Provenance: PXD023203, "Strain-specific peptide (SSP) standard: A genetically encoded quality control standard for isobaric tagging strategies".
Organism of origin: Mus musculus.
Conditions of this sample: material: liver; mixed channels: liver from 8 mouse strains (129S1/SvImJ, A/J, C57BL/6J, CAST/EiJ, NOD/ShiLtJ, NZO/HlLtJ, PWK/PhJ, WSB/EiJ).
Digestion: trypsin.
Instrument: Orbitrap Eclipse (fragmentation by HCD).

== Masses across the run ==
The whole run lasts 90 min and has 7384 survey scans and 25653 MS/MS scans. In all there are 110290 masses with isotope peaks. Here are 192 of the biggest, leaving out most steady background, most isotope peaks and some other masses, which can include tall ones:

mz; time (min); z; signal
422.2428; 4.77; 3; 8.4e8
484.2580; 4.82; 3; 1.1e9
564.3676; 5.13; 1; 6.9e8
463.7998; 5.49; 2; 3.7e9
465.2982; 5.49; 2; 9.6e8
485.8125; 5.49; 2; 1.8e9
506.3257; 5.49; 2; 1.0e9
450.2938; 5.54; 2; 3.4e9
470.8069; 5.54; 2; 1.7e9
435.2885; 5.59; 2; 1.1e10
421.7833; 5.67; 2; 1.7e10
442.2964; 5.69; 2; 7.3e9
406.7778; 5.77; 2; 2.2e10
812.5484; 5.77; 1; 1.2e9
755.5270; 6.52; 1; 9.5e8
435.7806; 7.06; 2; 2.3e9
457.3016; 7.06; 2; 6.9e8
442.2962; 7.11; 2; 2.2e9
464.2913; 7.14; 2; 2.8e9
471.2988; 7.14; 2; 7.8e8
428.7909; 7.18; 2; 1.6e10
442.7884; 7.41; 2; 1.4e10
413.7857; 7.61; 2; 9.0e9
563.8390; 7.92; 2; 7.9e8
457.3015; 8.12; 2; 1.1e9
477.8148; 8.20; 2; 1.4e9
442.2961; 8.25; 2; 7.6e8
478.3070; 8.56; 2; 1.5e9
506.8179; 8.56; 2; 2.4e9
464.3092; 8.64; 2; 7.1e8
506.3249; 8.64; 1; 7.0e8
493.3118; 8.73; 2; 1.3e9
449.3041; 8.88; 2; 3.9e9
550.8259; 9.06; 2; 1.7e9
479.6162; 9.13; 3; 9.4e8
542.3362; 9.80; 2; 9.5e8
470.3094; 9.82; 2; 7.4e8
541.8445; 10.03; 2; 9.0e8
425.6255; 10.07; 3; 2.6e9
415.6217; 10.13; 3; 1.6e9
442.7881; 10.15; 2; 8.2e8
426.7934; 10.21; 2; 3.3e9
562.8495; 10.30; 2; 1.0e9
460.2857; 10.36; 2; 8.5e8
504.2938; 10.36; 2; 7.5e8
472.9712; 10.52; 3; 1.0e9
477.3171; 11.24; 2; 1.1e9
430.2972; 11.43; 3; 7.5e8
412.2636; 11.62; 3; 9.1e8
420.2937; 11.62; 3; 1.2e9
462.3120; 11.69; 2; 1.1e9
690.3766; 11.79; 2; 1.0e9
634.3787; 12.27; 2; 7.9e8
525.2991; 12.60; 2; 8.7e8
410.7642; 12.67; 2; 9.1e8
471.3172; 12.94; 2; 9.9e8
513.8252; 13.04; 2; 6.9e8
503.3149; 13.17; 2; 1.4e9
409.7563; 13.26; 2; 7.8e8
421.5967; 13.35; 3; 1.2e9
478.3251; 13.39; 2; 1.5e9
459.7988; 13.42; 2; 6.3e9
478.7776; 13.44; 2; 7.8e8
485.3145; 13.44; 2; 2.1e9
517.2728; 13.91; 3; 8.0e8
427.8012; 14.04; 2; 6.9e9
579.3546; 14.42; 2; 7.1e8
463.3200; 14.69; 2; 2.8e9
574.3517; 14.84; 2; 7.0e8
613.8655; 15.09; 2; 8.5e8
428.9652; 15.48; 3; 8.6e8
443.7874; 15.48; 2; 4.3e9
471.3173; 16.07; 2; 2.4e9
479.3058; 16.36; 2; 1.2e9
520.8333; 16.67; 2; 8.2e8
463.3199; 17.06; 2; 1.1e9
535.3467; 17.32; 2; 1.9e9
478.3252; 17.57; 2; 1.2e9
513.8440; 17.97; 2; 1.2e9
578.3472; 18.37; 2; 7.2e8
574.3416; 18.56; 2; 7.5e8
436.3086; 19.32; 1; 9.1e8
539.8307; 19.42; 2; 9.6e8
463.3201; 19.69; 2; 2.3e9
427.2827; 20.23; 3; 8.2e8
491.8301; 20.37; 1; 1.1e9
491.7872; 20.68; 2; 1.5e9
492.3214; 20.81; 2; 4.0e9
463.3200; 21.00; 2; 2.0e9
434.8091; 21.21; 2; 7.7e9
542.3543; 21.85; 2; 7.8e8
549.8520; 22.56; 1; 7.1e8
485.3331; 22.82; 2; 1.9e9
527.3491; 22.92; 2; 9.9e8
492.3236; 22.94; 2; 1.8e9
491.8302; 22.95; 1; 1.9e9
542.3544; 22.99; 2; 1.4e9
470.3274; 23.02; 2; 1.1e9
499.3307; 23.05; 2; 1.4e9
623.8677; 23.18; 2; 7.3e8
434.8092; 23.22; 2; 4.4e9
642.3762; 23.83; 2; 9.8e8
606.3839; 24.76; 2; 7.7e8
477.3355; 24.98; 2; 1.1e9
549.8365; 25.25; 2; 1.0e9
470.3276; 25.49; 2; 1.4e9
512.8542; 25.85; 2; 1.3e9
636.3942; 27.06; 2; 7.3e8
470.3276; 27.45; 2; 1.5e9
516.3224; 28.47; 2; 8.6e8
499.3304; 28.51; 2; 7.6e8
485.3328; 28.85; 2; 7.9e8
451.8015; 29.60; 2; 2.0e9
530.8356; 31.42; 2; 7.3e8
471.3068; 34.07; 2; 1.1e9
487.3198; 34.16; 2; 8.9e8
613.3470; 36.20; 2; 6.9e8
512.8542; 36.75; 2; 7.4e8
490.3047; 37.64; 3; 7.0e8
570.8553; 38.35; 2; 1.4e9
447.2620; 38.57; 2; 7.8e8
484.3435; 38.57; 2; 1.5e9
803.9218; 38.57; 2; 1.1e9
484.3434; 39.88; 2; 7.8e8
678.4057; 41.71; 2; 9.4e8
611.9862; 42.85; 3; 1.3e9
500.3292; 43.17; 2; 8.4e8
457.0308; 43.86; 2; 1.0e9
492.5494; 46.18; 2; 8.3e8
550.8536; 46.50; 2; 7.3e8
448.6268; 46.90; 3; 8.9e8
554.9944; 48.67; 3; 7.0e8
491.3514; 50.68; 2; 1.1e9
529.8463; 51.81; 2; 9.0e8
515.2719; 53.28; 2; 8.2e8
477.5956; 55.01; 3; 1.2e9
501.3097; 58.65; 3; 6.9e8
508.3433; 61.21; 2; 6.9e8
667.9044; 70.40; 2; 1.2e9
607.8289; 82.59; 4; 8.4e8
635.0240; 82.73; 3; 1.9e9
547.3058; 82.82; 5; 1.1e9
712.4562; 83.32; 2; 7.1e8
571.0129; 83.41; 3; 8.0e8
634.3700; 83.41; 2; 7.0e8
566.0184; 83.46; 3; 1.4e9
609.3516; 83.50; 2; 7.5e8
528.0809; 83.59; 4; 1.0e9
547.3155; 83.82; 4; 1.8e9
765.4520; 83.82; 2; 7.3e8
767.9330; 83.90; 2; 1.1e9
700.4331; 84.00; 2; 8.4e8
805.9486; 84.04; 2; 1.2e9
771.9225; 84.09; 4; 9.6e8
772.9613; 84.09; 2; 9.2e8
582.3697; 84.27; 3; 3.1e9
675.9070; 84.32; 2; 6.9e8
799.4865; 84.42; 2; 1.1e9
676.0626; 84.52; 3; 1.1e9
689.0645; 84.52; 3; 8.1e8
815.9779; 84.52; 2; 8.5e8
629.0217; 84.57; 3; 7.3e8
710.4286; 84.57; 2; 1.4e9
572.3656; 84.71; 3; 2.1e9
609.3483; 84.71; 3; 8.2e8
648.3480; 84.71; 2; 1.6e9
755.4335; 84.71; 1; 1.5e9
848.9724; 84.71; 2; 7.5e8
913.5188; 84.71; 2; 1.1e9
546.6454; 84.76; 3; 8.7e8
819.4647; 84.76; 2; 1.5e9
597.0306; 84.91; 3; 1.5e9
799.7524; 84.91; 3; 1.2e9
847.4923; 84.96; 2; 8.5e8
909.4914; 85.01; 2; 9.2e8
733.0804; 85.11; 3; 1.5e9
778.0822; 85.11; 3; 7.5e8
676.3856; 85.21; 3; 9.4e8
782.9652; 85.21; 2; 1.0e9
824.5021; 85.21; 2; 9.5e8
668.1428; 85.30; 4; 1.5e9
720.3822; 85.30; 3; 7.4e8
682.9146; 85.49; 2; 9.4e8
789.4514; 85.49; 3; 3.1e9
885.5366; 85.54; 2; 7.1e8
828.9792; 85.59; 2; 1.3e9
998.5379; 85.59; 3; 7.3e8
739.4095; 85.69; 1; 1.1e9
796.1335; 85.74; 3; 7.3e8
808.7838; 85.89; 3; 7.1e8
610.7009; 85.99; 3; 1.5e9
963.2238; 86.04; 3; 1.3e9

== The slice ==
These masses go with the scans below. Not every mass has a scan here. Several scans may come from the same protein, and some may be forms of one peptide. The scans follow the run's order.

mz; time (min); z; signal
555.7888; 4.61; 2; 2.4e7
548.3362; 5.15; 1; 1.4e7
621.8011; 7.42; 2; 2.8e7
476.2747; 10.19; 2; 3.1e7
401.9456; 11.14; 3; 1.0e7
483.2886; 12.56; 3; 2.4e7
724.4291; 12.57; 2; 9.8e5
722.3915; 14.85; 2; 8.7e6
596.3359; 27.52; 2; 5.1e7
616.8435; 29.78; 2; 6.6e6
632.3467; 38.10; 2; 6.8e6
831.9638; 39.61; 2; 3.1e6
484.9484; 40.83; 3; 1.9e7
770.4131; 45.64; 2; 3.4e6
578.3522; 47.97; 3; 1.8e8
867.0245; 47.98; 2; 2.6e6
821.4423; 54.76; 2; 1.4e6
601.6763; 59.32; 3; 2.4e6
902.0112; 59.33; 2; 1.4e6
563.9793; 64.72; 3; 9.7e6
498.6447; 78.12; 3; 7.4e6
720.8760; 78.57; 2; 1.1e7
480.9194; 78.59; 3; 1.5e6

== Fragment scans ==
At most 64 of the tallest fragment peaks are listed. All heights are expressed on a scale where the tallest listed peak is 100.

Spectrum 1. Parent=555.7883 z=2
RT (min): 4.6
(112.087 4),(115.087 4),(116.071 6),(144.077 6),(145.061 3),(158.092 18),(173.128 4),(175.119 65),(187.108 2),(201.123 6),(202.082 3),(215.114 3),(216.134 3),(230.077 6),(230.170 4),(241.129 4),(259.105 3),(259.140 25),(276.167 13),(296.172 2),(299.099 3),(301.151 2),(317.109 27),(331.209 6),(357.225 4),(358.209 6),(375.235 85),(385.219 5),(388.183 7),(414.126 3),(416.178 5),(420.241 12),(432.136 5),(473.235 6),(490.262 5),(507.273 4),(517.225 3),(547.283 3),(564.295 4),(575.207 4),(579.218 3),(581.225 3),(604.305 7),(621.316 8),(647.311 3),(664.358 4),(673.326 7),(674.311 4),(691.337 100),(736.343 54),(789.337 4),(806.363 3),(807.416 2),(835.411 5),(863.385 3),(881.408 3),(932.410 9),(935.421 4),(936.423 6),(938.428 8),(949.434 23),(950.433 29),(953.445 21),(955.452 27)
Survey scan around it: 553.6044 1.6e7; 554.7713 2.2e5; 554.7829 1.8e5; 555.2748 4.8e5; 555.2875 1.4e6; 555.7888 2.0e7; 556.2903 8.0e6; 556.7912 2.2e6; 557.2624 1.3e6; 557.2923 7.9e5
Peak annotations:
- 175.119: y1
- 276.167: y2
- 375.235: y3
- 490.262: y4
- 547.283: y5
- 604.305: y6
- 691.337: y7
- 420.241: b1
- 507.273: b2
- 564.295: b3
- 621.316: b4
- 736.343: b5
- 835.411: b6
- 158.092: y1-NH3
- 259.140: y2-NH3
- 357.225: y3-H2O
- 358.209: y3-NH3
- 473.235: y4-NH3
- 673.326: y7-H2O
- 674.311: y7-NH3
- 807.416: a6
- 145.061: int SG
- 173.128: int VT-CO
- 201.123: int VT
- 202.082: int SGG
- 230.077: int GGD
- 317.109: int SGGD
- 112.087: imm R-NH3
Putative peptide: (tmtpro)-DSGGDVTR 99%

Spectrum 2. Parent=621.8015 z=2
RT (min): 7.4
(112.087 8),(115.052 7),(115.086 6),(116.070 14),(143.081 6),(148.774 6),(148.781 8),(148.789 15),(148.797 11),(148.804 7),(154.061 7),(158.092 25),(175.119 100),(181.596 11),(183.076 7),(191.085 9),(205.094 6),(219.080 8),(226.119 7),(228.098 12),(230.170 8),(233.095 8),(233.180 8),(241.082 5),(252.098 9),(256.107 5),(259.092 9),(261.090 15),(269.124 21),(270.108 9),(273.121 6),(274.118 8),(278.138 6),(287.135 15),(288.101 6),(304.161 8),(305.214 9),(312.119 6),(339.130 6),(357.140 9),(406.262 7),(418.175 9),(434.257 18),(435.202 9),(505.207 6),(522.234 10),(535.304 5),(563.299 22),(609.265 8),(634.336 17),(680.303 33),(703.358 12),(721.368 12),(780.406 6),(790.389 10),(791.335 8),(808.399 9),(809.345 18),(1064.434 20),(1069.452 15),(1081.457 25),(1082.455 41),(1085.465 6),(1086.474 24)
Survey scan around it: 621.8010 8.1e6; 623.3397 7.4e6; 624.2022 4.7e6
Peak annotations:
- 175.119: y1
- 304.161: y2
- 435.202: y3
- 522.234: y4
- 609.265: y5
- 680.303: y6
- 809.345: y7
- 434.257: b1
- 563.299: b2
- 634.336: b3
- 721.368: b4
- 808.399: b5
- 158.092: y1-NH3
- 287.135: y2-NH3
- 418.175: y3-NH3
- 505.207: y4-NH3
- 791.335: y7-H2O
- 703.358: b4-H2O
- 790.389: b5-H2O
- 406.262: a1
- 535.304: a2
- 780.406: a5
- 191.085: int SM-CO
- 219.080: int SM
- 233.095: int ME-CO
- 261.090: int ME
- 112.087: imm R-NH3
- 305.214: intact tag
Putative peptide: (tmtpro)-EEASSMER 99%

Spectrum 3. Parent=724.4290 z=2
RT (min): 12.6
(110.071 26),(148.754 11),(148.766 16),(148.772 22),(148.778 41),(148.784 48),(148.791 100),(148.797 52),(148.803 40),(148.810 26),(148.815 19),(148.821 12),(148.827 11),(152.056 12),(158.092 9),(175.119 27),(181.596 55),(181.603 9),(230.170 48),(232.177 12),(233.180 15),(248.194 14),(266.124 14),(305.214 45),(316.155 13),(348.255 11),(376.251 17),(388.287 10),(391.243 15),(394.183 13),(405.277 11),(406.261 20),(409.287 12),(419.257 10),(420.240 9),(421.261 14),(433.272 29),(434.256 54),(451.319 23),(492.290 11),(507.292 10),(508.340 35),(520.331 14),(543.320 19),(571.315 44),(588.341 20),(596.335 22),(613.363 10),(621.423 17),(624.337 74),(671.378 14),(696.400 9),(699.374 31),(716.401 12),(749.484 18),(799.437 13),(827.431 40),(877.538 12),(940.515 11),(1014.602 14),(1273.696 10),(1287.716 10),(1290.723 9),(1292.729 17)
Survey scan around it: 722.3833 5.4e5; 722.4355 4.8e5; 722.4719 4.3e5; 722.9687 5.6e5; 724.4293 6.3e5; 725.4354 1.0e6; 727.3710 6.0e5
Peak annotations:
- 451.319: y1
- 508.340: y2
- 621.423: y3
- 749.484: y4
- 877.538: y5
- 1014.602: y6
- 434.256: b1
- 571.315: b2
- 699.374: b3
- 827.431: b4
- 940.515: b5
- 406.261: a1
- 543.320: a2
- 671.378: a3
- 799.437: a4
- 394.183: int HQQ
- 110.071: imm H
- 305.214: intact tag
Putative peptide: (tmtpro)-EHQQLGK(tmtpro) 99%

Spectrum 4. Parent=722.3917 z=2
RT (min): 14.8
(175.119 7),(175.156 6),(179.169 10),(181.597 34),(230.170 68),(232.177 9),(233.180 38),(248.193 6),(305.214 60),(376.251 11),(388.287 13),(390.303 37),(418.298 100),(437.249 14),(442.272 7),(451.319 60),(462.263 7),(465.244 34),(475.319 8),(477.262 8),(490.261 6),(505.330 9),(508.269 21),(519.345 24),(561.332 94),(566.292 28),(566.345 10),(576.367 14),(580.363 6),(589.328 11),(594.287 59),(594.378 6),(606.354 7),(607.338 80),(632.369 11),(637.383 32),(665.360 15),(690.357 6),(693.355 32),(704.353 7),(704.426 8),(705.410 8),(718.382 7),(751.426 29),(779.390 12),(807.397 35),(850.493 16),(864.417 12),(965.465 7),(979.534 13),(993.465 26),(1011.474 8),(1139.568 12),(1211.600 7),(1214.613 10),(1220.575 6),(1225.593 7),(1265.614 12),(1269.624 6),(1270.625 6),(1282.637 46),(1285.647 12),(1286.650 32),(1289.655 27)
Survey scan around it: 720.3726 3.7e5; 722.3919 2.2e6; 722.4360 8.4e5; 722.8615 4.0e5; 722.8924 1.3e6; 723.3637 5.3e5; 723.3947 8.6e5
Peak annotations:
- 451.319: y1
- 580.363: y2
- 637.383: y3
- 751.426: y4
- 850.493: y5
- 979.534: y6
- 465.244: b1
- 594.287: b2
- 693.355: b3
- 807.397: b4
- 864.417: b5
- 993.465: b6
- 437.249: a1
- 566.292: a2
- 665.360: a3
- 965.465: a6
- 305.214: intact tag
Putative peptide: (tmtpro)-C(cam)EVNGEK(tmtpro) 99%

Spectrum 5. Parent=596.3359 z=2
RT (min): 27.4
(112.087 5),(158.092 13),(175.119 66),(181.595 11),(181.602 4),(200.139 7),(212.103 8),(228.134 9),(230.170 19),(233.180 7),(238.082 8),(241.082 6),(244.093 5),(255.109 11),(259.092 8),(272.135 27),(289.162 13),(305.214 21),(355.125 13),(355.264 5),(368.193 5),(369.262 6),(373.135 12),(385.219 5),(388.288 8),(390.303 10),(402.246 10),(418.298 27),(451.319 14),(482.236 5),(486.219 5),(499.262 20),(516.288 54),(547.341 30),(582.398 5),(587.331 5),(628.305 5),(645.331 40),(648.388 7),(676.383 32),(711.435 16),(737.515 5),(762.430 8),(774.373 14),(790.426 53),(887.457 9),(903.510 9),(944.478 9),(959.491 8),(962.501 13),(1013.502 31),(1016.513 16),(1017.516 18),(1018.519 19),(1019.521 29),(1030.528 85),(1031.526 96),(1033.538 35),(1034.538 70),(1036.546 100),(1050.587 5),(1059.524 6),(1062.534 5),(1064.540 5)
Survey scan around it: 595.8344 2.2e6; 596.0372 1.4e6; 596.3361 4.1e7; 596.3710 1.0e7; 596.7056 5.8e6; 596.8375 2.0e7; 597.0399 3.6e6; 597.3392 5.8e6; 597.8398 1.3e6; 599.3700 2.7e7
Peak annotations:
- 175.119: y1
- 289.162: y2
- 402.246: y3
- 516.288: y4
- 645.331: y5
- 774.373: y6
- 418.298: b1
- 547.341: b2
- 676.383: b3
- 790.426: b4
- 903.510: b5
- 158.092: y1-NH3
- 272.135: y2-NH3
- 385.219: y3-NH3
- 499.262: y4-NH3
- 628.305: y5-NH3
- 390.303: a1
- 648.388: a3
- 762.430: a4
- 587.331: prec-H2O^2+
- 355.125: int EEN-H2O
- 373.135: int EEN
- 486.219: int EENL
- 112.087: imm R-NH3
- 305.214: intact tag
Putative peptide: (tmtpro)-LEENLNR 99%

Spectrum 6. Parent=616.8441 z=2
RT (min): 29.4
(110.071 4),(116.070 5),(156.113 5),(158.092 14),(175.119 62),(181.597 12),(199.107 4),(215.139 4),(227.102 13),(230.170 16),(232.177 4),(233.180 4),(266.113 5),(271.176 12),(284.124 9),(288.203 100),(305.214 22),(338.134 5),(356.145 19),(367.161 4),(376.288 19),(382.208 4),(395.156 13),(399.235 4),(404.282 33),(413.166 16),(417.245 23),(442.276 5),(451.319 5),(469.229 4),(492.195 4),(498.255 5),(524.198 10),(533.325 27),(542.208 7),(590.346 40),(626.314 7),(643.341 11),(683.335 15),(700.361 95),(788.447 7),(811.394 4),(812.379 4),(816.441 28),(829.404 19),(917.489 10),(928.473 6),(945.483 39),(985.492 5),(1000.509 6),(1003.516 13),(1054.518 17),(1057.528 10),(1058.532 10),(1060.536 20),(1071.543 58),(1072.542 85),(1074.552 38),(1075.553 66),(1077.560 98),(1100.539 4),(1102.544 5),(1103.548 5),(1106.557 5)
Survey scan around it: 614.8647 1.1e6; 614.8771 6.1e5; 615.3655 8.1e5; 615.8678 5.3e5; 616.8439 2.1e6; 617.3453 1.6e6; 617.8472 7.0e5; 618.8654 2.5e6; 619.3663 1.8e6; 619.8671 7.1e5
Peak annotations:
- 175.119: y1
- 288.203: y2
- 417.245: y3
- 643.341: y5
- 700.361: y6
- 829.404: y7
- 404.282: b1
- 533.325: b2
- 590.346: b3
- 816.441: b5
- 945.483: b6
- 158.092: y1-NH3
- 271.176: y2-NH3
- 399.235: y3-H2O
- 626.314: y5-NH3
- 683.335: y6-NH3
- 811.394: y7-H2O
- 812.379: y7-NH3
- 376.288: a1
- 788.447: a5
- 917.489: a6
- 199.107: int PE-CO
- 227.102: int PE
- 266.113: int EGP-H2O
- 284.124: int EGP
- 338.134: int PEE-H2O
- 356.145: int PEE
- 413.166: int EGPE
- 469.229: int PEEI
- 305.214: intact tag
Putative peptide: (tmtpro)-VEGPEEIR 99%

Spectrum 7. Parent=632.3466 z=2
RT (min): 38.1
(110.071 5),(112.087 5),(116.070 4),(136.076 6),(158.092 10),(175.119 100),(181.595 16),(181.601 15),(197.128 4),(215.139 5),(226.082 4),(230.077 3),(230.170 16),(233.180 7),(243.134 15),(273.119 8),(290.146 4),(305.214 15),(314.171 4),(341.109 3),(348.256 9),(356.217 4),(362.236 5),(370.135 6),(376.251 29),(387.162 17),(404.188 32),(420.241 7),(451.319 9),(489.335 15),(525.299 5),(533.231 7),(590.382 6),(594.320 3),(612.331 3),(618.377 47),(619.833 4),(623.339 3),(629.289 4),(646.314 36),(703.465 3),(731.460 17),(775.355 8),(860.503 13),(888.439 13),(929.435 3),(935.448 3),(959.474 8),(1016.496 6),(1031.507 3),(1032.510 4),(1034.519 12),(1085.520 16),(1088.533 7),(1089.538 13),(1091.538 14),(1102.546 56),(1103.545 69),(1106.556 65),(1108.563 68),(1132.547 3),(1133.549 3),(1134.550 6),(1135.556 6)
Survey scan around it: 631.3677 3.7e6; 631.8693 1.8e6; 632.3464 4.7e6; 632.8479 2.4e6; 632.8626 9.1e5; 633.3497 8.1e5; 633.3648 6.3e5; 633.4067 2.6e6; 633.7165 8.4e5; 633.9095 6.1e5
Peak annotations:
- 175.119: y1
- 290.146: y2
- 404.188: y3
- 533.231: y4
- 646.314: y5
- 775.355: y6
- 888.439: y7
- 376.251: b1
- 489.335: b2
- 618.377: b3
- 731.460: b4
- 860.503: b5
- 158.092: y1-NH3
- 273.119: y2-NH3
- 387.162: y3-NH3
- 629.289: y5-NH3
- 348.256: a1
- 590.382: a3
- 703.465: a4
- 623.339: prec-H2O^2+
- 215.139: int LE-CO
- 230.077: int ND
- 243.134: int LE
- 356.217: int LEL
- 112.087: imm R-NH3
- 305.214: intact tag
Putative peptide: (tmtpro)-ALELENDR 99%

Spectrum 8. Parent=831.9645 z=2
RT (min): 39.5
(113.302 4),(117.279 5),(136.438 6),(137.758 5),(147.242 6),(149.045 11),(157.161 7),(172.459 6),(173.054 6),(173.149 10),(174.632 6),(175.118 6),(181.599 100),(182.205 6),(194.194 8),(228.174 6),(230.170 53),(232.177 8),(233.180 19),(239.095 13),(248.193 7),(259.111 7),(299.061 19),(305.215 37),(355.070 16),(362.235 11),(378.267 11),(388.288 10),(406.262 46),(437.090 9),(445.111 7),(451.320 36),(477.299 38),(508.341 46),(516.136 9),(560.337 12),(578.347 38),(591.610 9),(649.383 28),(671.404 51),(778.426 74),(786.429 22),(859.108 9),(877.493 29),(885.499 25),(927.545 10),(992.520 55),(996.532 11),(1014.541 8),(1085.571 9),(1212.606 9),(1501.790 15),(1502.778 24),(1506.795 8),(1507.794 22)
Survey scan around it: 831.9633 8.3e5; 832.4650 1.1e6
Peak annotations:
- 451.320: y1
- 508.341: y2
- 671.404: y3
- 786.429: y4
- 885.499: y5
- 1014.541: y6
- 1085.571: y7
- 406.262: b1
- 477.299: b2
- 578.347: b3
- 649.383: b4
- 778.426: b5
- 877.493: b6
- 992.520: b7
- 1212.606: b9
- 996.532: y6-H2O
- 560.337: b3-H2O
- 378.267: a1
- 305.215: intact tag
Putative peptide: (tmtpro)-TATAEVDYGK(tmtpro) 99%

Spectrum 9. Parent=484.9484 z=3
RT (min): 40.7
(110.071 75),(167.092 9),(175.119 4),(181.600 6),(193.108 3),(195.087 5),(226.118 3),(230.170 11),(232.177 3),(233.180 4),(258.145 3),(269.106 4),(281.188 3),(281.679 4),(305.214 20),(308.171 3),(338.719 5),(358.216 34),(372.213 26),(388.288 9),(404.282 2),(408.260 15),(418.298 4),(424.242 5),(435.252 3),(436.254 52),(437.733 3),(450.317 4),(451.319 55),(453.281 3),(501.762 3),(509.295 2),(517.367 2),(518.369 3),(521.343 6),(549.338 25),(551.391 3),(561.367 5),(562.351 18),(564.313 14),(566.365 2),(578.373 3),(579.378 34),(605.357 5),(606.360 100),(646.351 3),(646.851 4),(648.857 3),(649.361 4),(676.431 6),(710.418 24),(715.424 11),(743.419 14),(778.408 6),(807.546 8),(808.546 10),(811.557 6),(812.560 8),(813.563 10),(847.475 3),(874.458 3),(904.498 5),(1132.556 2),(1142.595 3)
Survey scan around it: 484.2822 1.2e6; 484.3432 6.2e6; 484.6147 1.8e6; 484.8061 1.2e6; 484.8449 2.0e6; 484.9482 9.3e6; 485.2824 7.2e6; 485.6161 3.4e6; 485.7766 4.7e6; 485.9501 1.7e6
Peak annotations:
- 451.319: y1
- 579.378: y2
- 710.418: y3
- 847.475: y4
- 424.242: y4^2+
- 904.498: y5
- 509.295: y6^2+
- 436.254: b1
- 549.338: b2
- 606.360: b3
- 743.419: b4
- 372.213: b4^2+
- 874.458: b5
- 437.733: b5^2+
- 501.762: b6^2+
- 561.367: y2-H2O
- 562.351: y2-NH3
- 281.679: y2-NH3^2+
- 408.260: a1
- 521.343: a2
- 715.424: a4
- 167.092: int GH-CO
- 195.087: int GH
- 269.106: int HM
- 308.171: int IGH
- 110.071: imm H
- 305.214: intact tag
Putative peptide: (tmtpro)-MIGHMQK(tmtpro) 99%

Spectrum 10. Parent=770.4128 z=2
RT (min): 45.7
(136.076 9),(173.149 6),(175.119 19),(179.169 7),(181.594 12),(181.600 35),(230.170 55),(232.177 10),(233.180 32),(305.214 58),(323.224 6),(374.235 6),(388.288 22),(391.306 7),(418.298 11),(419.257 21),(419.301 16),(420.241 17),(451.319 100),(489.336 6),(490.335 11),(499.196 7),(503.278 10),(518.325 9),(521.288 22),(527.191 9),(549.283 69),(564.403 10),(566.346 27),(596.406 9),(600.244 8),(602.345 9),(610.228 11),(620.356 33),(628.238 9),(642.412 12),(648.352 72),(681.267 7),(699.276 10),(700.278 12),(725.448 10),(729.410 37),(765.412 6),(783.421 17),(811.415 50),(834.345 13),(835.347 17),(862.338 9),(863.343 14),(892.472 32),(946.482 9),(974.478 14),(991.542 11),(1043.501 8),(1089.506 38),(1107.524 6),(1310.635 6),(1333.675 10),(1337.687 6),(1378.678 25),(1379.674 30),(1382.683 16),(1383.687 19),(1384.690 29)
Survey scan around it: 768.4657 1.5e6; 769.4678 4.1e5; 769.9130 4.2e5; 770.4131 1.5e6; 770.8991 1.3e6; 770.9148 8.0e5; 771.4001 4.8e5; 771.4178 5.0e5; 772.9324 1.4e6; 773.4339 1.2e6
Peak annotations:
- 451.319: y1
- 566.346: y2
- 729.410: y3
- 892.472: y4
- 991.542: y5
- 420.241: b1
- 549.283: b2
- 648.352: b3
- 811.415: b4
- 974.478: b5
- 1089.506: b6
- 521.288: a2
- 620.356: a3
- 783.421: a4
- 946.482: a5
- 136.076: imm Y
- 305.214: intact tag
Putative peptide: (tmtpro)-S(fo)EVYYDK(tmtpro) 90%

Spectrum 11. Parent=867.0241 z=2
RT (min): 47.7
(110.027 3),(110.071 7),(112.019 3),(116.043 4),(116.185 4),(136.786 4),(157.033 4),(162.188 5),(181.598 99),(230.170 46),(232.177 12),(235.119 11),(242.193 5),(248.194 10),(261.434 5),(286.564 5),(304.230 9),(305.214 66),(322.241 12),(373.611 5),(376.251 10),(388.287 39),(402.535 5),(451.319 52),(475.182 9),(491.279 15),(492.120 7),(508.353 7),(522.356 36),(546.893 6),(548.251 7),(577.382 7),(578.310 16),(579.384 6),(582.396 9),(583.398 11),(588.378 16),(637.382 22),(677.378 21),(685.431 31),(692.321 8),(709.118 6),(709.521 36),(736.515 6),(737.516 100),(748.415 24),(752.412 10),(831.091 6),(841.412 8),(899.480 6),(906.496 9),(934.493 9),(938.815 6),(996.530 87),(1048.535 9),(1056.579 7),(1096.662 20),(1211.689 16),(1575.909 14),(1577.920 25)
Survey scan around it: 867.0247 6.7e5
Peak annotations:
- 451.319: y1
- 522.356: y2
- 637.382: y3
- 752.412: y4
- 899.480: y5
- 996.530: y6
- 737.516: b1
- 1096.662: b4
- 1211.689: b5
- 709.521: a1
- 475.182: int PFDD
- 305.214: intact tag
Putative peptide: (tmtpro)-K(tmtpro)PFDDAK(tmtpro) 99%

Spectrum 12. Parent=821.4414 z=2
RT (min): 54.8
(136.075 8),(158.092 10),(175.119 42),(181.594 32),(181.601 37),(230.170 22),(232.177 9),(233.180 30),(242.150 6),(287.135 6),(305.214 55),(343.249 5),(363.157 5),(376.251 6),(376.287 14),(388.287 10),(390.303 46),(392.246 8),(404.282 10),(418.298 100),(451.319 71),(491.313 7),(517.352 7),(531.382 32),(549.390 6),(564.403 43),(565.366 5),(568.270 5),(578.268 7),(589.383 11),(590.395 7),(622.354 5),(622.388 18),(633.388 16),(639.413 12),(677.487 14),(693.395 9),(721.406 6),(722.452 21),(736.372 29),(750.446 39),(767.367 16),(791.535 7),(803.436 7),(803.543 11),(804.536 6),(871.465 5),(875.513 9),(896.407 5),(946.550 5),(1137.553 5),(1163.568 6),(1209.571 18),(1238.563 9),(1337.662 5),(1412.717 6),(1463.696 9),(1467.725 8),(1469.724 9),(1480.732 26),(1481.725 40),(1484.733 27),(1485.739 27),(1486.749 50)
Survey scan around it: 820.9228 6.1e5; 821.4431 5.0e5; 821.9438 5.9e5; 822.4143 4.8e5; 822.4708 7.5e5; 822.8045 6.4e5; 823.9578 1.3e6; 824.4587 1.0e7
Peak annotations:
- 175.119: y1
- 568.270: y4
- 767.367: y6
- 896.407: y7
- 1137.553: y9
- 392.246: b1
- 633.388: b3
- 875.513: b5
- 946.550: b6
- 158.092: y1-NH3
- 287.135: y2-NH3
- 136.075: imm Y
- 305.214: intact tag
Putative peptide: (tmtpro)-SLQLEAQTYER 90%

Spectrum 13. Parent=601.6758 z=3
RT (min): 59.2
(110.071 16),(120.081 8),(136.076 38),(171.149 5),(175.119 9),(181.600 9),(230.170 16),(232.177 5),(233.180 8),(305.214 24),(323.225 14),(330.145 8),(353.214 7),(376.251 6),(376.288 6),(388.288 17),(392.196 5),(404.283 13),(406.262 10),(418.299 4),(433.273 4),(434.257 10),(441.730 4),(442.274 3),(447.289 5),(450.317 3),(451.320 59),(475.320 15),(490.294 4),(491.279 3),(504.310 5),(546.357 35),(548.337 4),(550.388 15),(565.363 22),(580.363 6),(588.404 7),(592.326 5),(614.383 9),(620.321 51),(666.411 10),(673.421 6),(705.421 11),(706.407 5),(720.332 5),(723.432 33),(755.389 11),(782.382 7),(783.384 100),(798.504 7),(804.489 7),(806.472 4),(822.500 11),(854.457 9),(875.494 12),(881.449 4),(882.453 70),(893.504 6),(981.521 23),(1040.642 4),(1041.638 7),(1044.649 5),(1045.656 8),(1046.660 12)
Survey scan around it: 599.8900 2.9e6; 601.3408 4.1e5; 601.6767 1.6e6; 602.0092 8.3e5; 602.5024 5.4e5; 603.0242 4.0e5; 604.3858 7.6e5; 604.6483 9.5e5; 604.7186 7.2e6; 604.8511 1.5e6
Peak annotations:
- 451.320: y1
- 565.363: y2
- 666.411: y3
- 723.432: y4
- 822.500: y5
- 434.257: b1
- 491.279: b2
- 620.321: b3
- 783.384: b4
- 882.453: b5
- 981.521: b6
- 548.337: y2-NH3
- 705.421: y4-H2O
- 706.407: y4-NH3
- 353.214: y4-H2O^2+
- 804.489: y5-H2O
- 406.262: a1
- 592.326: a3
- 755.389: a4
- 854.457: a5
- 136.076: imm Y
- 305.214: intact tag
Putative peptide: (tmtpro)-EGEYVVVGTNK(tmtpro) 99%

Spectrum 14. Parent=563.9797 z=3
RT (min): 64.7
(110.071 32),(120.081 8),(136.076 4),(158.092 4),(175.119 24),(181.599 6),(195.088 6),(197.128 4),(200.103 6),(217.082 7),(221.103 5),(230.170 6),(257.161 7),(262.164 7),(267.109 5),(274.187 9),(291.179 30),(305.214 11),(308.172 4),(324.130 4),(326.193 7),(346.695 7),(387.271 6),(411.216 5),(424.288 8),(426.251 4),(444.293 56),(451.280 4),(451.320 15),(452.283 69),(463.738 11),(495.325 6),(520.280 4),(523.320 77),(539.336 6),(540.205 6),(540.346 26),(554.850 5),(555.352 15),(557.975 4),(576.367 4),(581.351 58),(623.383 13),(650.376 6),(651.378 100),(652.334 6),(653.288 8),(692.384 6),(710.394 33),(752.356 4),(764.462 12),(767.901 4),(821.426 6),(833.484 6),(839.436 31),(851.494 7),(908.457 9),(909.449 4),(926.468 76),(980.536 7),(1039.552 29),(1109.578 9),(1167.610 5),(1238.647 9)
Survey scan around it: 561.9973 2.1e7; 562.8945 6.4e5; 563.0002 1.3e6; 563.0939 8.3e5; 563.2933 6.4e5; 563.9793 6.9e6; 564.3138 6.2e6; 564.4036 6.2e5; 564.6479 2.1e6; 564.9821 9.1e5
Peak annotations:
- 175.119: y1
- 274.187: y2
- 387.271: y3
- 444.293: y4
- 581.351: y5
- 291.179: y5^2+
- 710.394: y6
- 839.436: y7
- 926.468: y8
- 463.738: y8^2+
- 1039.552: y9
- 520.280: y9^2+
- 1167.610: y10
- 1238.647: y11
- 452.283: b1
- 523.320: b2
- 651.378: b3
- 764.462: b4
- 851.494: b5
- 980.536: b6
- 1109.578: b7
- 652.334: b9^2+
- 158.092: y1-NH3
- 257.161: y2-NH3
- 692.384: y6-H2O
- 346.695: y6-H2O^2+
- 821.426: y7-H2O
- 411.216: y7-H2O^2+
- 908.457: y8-H2O
- 909.449: y8-NH3
- 833.484: b5-H2O
- 424.288: a1
- 495.325: a2
- 623.383: a3
- 557.975: prec-H2O^3+
- 195.088: int HG
- 200.103: int AQ
- 217.082: int SE
- 267.109: int EH
- 308.172: int HGI
- 324.130: int EHG
- 110.071: imm H
- 120.081: imm F
- 305.214: intact tag
Putative peptide: (tmtpro)-FAQLSEEHGIVR 99%

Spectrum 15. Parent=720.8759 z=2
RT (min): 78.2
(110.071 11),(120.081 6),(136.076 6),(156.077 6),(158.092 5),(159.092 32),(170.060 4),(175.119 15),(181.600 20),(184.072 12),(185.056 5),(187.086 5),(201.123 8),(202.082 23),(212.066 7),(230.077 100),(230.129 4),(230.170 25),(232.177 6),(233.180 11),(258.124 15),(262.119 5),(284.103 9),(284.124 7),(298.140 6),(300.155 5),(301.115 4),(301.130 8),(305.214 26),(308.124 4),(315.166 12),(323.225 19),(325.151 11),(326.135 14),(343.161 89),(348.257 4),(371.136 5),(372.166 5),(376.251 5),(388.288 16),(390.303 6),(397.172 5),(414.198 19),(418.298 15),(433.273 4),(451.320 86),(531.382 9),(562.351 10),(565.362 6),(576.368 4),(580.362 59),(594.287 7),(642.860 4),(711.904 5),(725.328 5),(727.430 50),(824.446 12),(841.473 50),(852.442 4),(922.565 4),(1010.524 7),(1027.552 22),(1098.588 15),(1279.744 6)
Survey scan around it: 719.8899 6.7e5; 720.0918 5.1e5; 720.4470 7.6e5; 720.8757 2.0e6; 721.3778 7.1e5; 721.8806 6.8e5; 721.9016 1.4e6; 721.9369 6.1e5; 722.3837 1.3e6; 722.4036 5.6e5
Peak annotations:
- 451.320: y1
- 580.362: y2
- 727.430: y3
- 841.473: y4
- 1027.552: y5
- 1098.588: y6
- 230.077: b2
- 343.161: b3
- 414.198: b4
- 562.351: y2-H2O
- 824.446: y4-NH3
- 1010.524: y5-NH3
- 212.066: b2-H2O
- 325.151: b3-H2O
- 326.135: b3-NH3
- 397.172: b4-NH3
- 202.082: a2
- 315.166: a3
- 230.129: int AW-CO
- 258.124: int AW
- 262.119: int NF
- 300.155: int DIA
- 301.130: int WN
- 372.166: int AWN
- 120.081: imm F
- 159.092: imm W
- 305.214: intact tag
Putative peptide: NDIAWNFEK(tmtpro) 99%

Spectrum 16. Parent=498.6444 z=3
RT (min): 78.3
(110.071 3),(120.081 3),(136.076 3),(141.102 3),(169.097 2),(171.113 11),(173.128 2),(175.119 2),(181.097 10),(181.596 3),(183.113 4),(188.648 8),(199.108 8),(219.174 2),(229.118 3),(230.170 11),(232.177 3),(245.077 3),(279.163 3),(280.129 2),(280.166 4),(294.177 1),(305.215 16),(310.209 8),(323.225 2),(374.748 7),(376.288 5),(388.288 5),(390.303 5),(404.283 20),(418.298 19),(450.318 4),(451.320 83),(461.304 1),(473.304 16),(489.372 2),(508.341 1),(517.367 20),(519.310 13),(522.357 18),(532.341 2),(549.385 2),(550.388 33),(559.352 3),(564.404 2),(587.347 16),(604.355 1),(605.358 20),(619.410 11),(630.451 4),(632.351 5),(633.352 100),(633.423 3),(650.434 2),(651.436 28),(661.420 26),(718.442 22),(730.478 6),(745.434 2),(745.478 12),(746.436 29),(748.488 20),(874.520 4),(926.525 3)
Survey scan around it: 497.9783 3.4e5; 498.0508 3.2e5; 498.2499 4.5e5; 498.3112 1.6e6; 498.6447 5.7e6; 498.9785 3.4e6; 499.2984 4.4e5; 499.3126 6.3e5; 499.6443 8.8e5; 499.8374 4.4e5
Peak annotations:
- 451.320: y1
- 550.388: y2
- 651.436: y3
- 748.488: y4
- 374.748: y4^2+
- 404.283: b1
- 519.310: b2
- 633.352: b3
- 746.436: b4
- 633.423: y3-H2O
- 730.478: y4-H2O
- 926.525: b6-H2O
- 376.288: a1
- 605.358: a3
- 718.442: a4
- 171.113: int PT-CO
- 181.097: int PT-H2O
- 199.108: int PT
- 305.215: intact tag
Putative peptide: (tmtpro)-VS(fo)NLPTVK(tmtpro) 90%

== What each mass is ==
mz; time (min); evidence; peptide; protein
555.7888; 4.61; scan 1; (tmtpro)-DSGGDVTR; Hoga1
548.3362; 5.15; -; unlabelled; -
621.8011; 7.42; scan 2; (tmtpro)-EEASSMER; Mup20
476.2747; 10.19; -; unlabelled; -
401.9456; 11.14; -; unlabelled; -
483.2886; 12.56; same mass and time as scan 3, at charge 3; (tmtpro)-EHQQLGK(tmtpro); Clybl
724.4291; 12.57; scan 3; (tmtpro)-EHQQLGK(tmtpro); Clybl
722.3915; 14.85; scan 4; (tmtpro)-C(cam)EVNGEK(tmtpro); Gpx1
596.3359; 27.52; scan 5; (tmtpro)-LEENLNR; Hoga1 (or a close relative)
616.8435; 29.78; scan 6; (tmtpro)-VEGPEEIR; Clybl
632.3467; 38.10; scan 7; (tmtpro)-ALELENDR; Lmnb2
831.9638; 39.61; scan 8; (tmtpro)-TATAEVDYGK(tmtpro); Hoga1
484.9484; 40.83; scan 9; (tmtpro)-MIGHMQK(tmtpro); Agxt
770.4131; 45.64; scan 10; (tmtpro)-S(fo)EVYYDK(tmtpro); Hsd11b1
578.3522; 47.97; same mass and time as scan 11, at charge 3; (tmtpro)-K(tmtpro)PFDDAK(tmtpro); Gsta3
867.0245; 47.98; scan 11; (tmtpro)-K(tmtpro)PFDDAK(tmtpro); Gsta3
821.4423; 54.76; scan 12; (tmtpro)-SLQLEAQTYER; Arih2
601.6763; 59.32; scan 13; (tmtpro)-EGEYVVVGTNK(tmtpro); Kif13b
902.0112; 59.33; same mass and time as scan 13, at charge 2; (tmtpro)-EGEYVVVGTNK(tmtpro); Kif13b
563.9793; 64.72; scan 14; (tmtpro)-FAQLSEEHGIVR; Mup20
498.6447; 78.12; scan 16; (tmtpro)-VS(fo)NLPTVK(tmtpro); Gsta3
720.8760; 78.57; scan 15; NDIAWNFEK(tmtpro); Gpx1
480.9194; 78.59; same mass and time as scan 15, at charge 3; NDIAWNFEK(tmtpro); Gpx1

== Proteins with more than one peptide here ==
- Scans 1, 5 and 8: 3 peptides of 4-hydroxy-2-oxoglutarate aldolase, mitochondrial (Hoga1, Q9DCU9). These scans cover residues 41-57 and 191-198 of its 321 residues. 1 of the peptides could also come from a close relative.
- Scans 2 and 14: 2 peptides of Major urinary protein 20 (Mup20, Q5FW60). These scans cover residues 20-27 and 153-164 of its 181 residues.
- Scans 3 and 6: 2 peptides of Citramalyl-CoA lyase, mitochondrial (Clybl, Q8R4N0). These scans cover residues 136-143 and 301-307 of its 338 residues.
- Scans 4 and 15: 2 peptides of Glutathione peroxidase 1 (Gpx1, P11352). These scans cover residues 113-119 and 156-164 of its 201 residues.
- Scans 11 and 16: 2 peptides of Glutathione S-transferase A3 (Gsta3, P30115). These scans cover residues 188-195 and 205-211 of its 221 residues.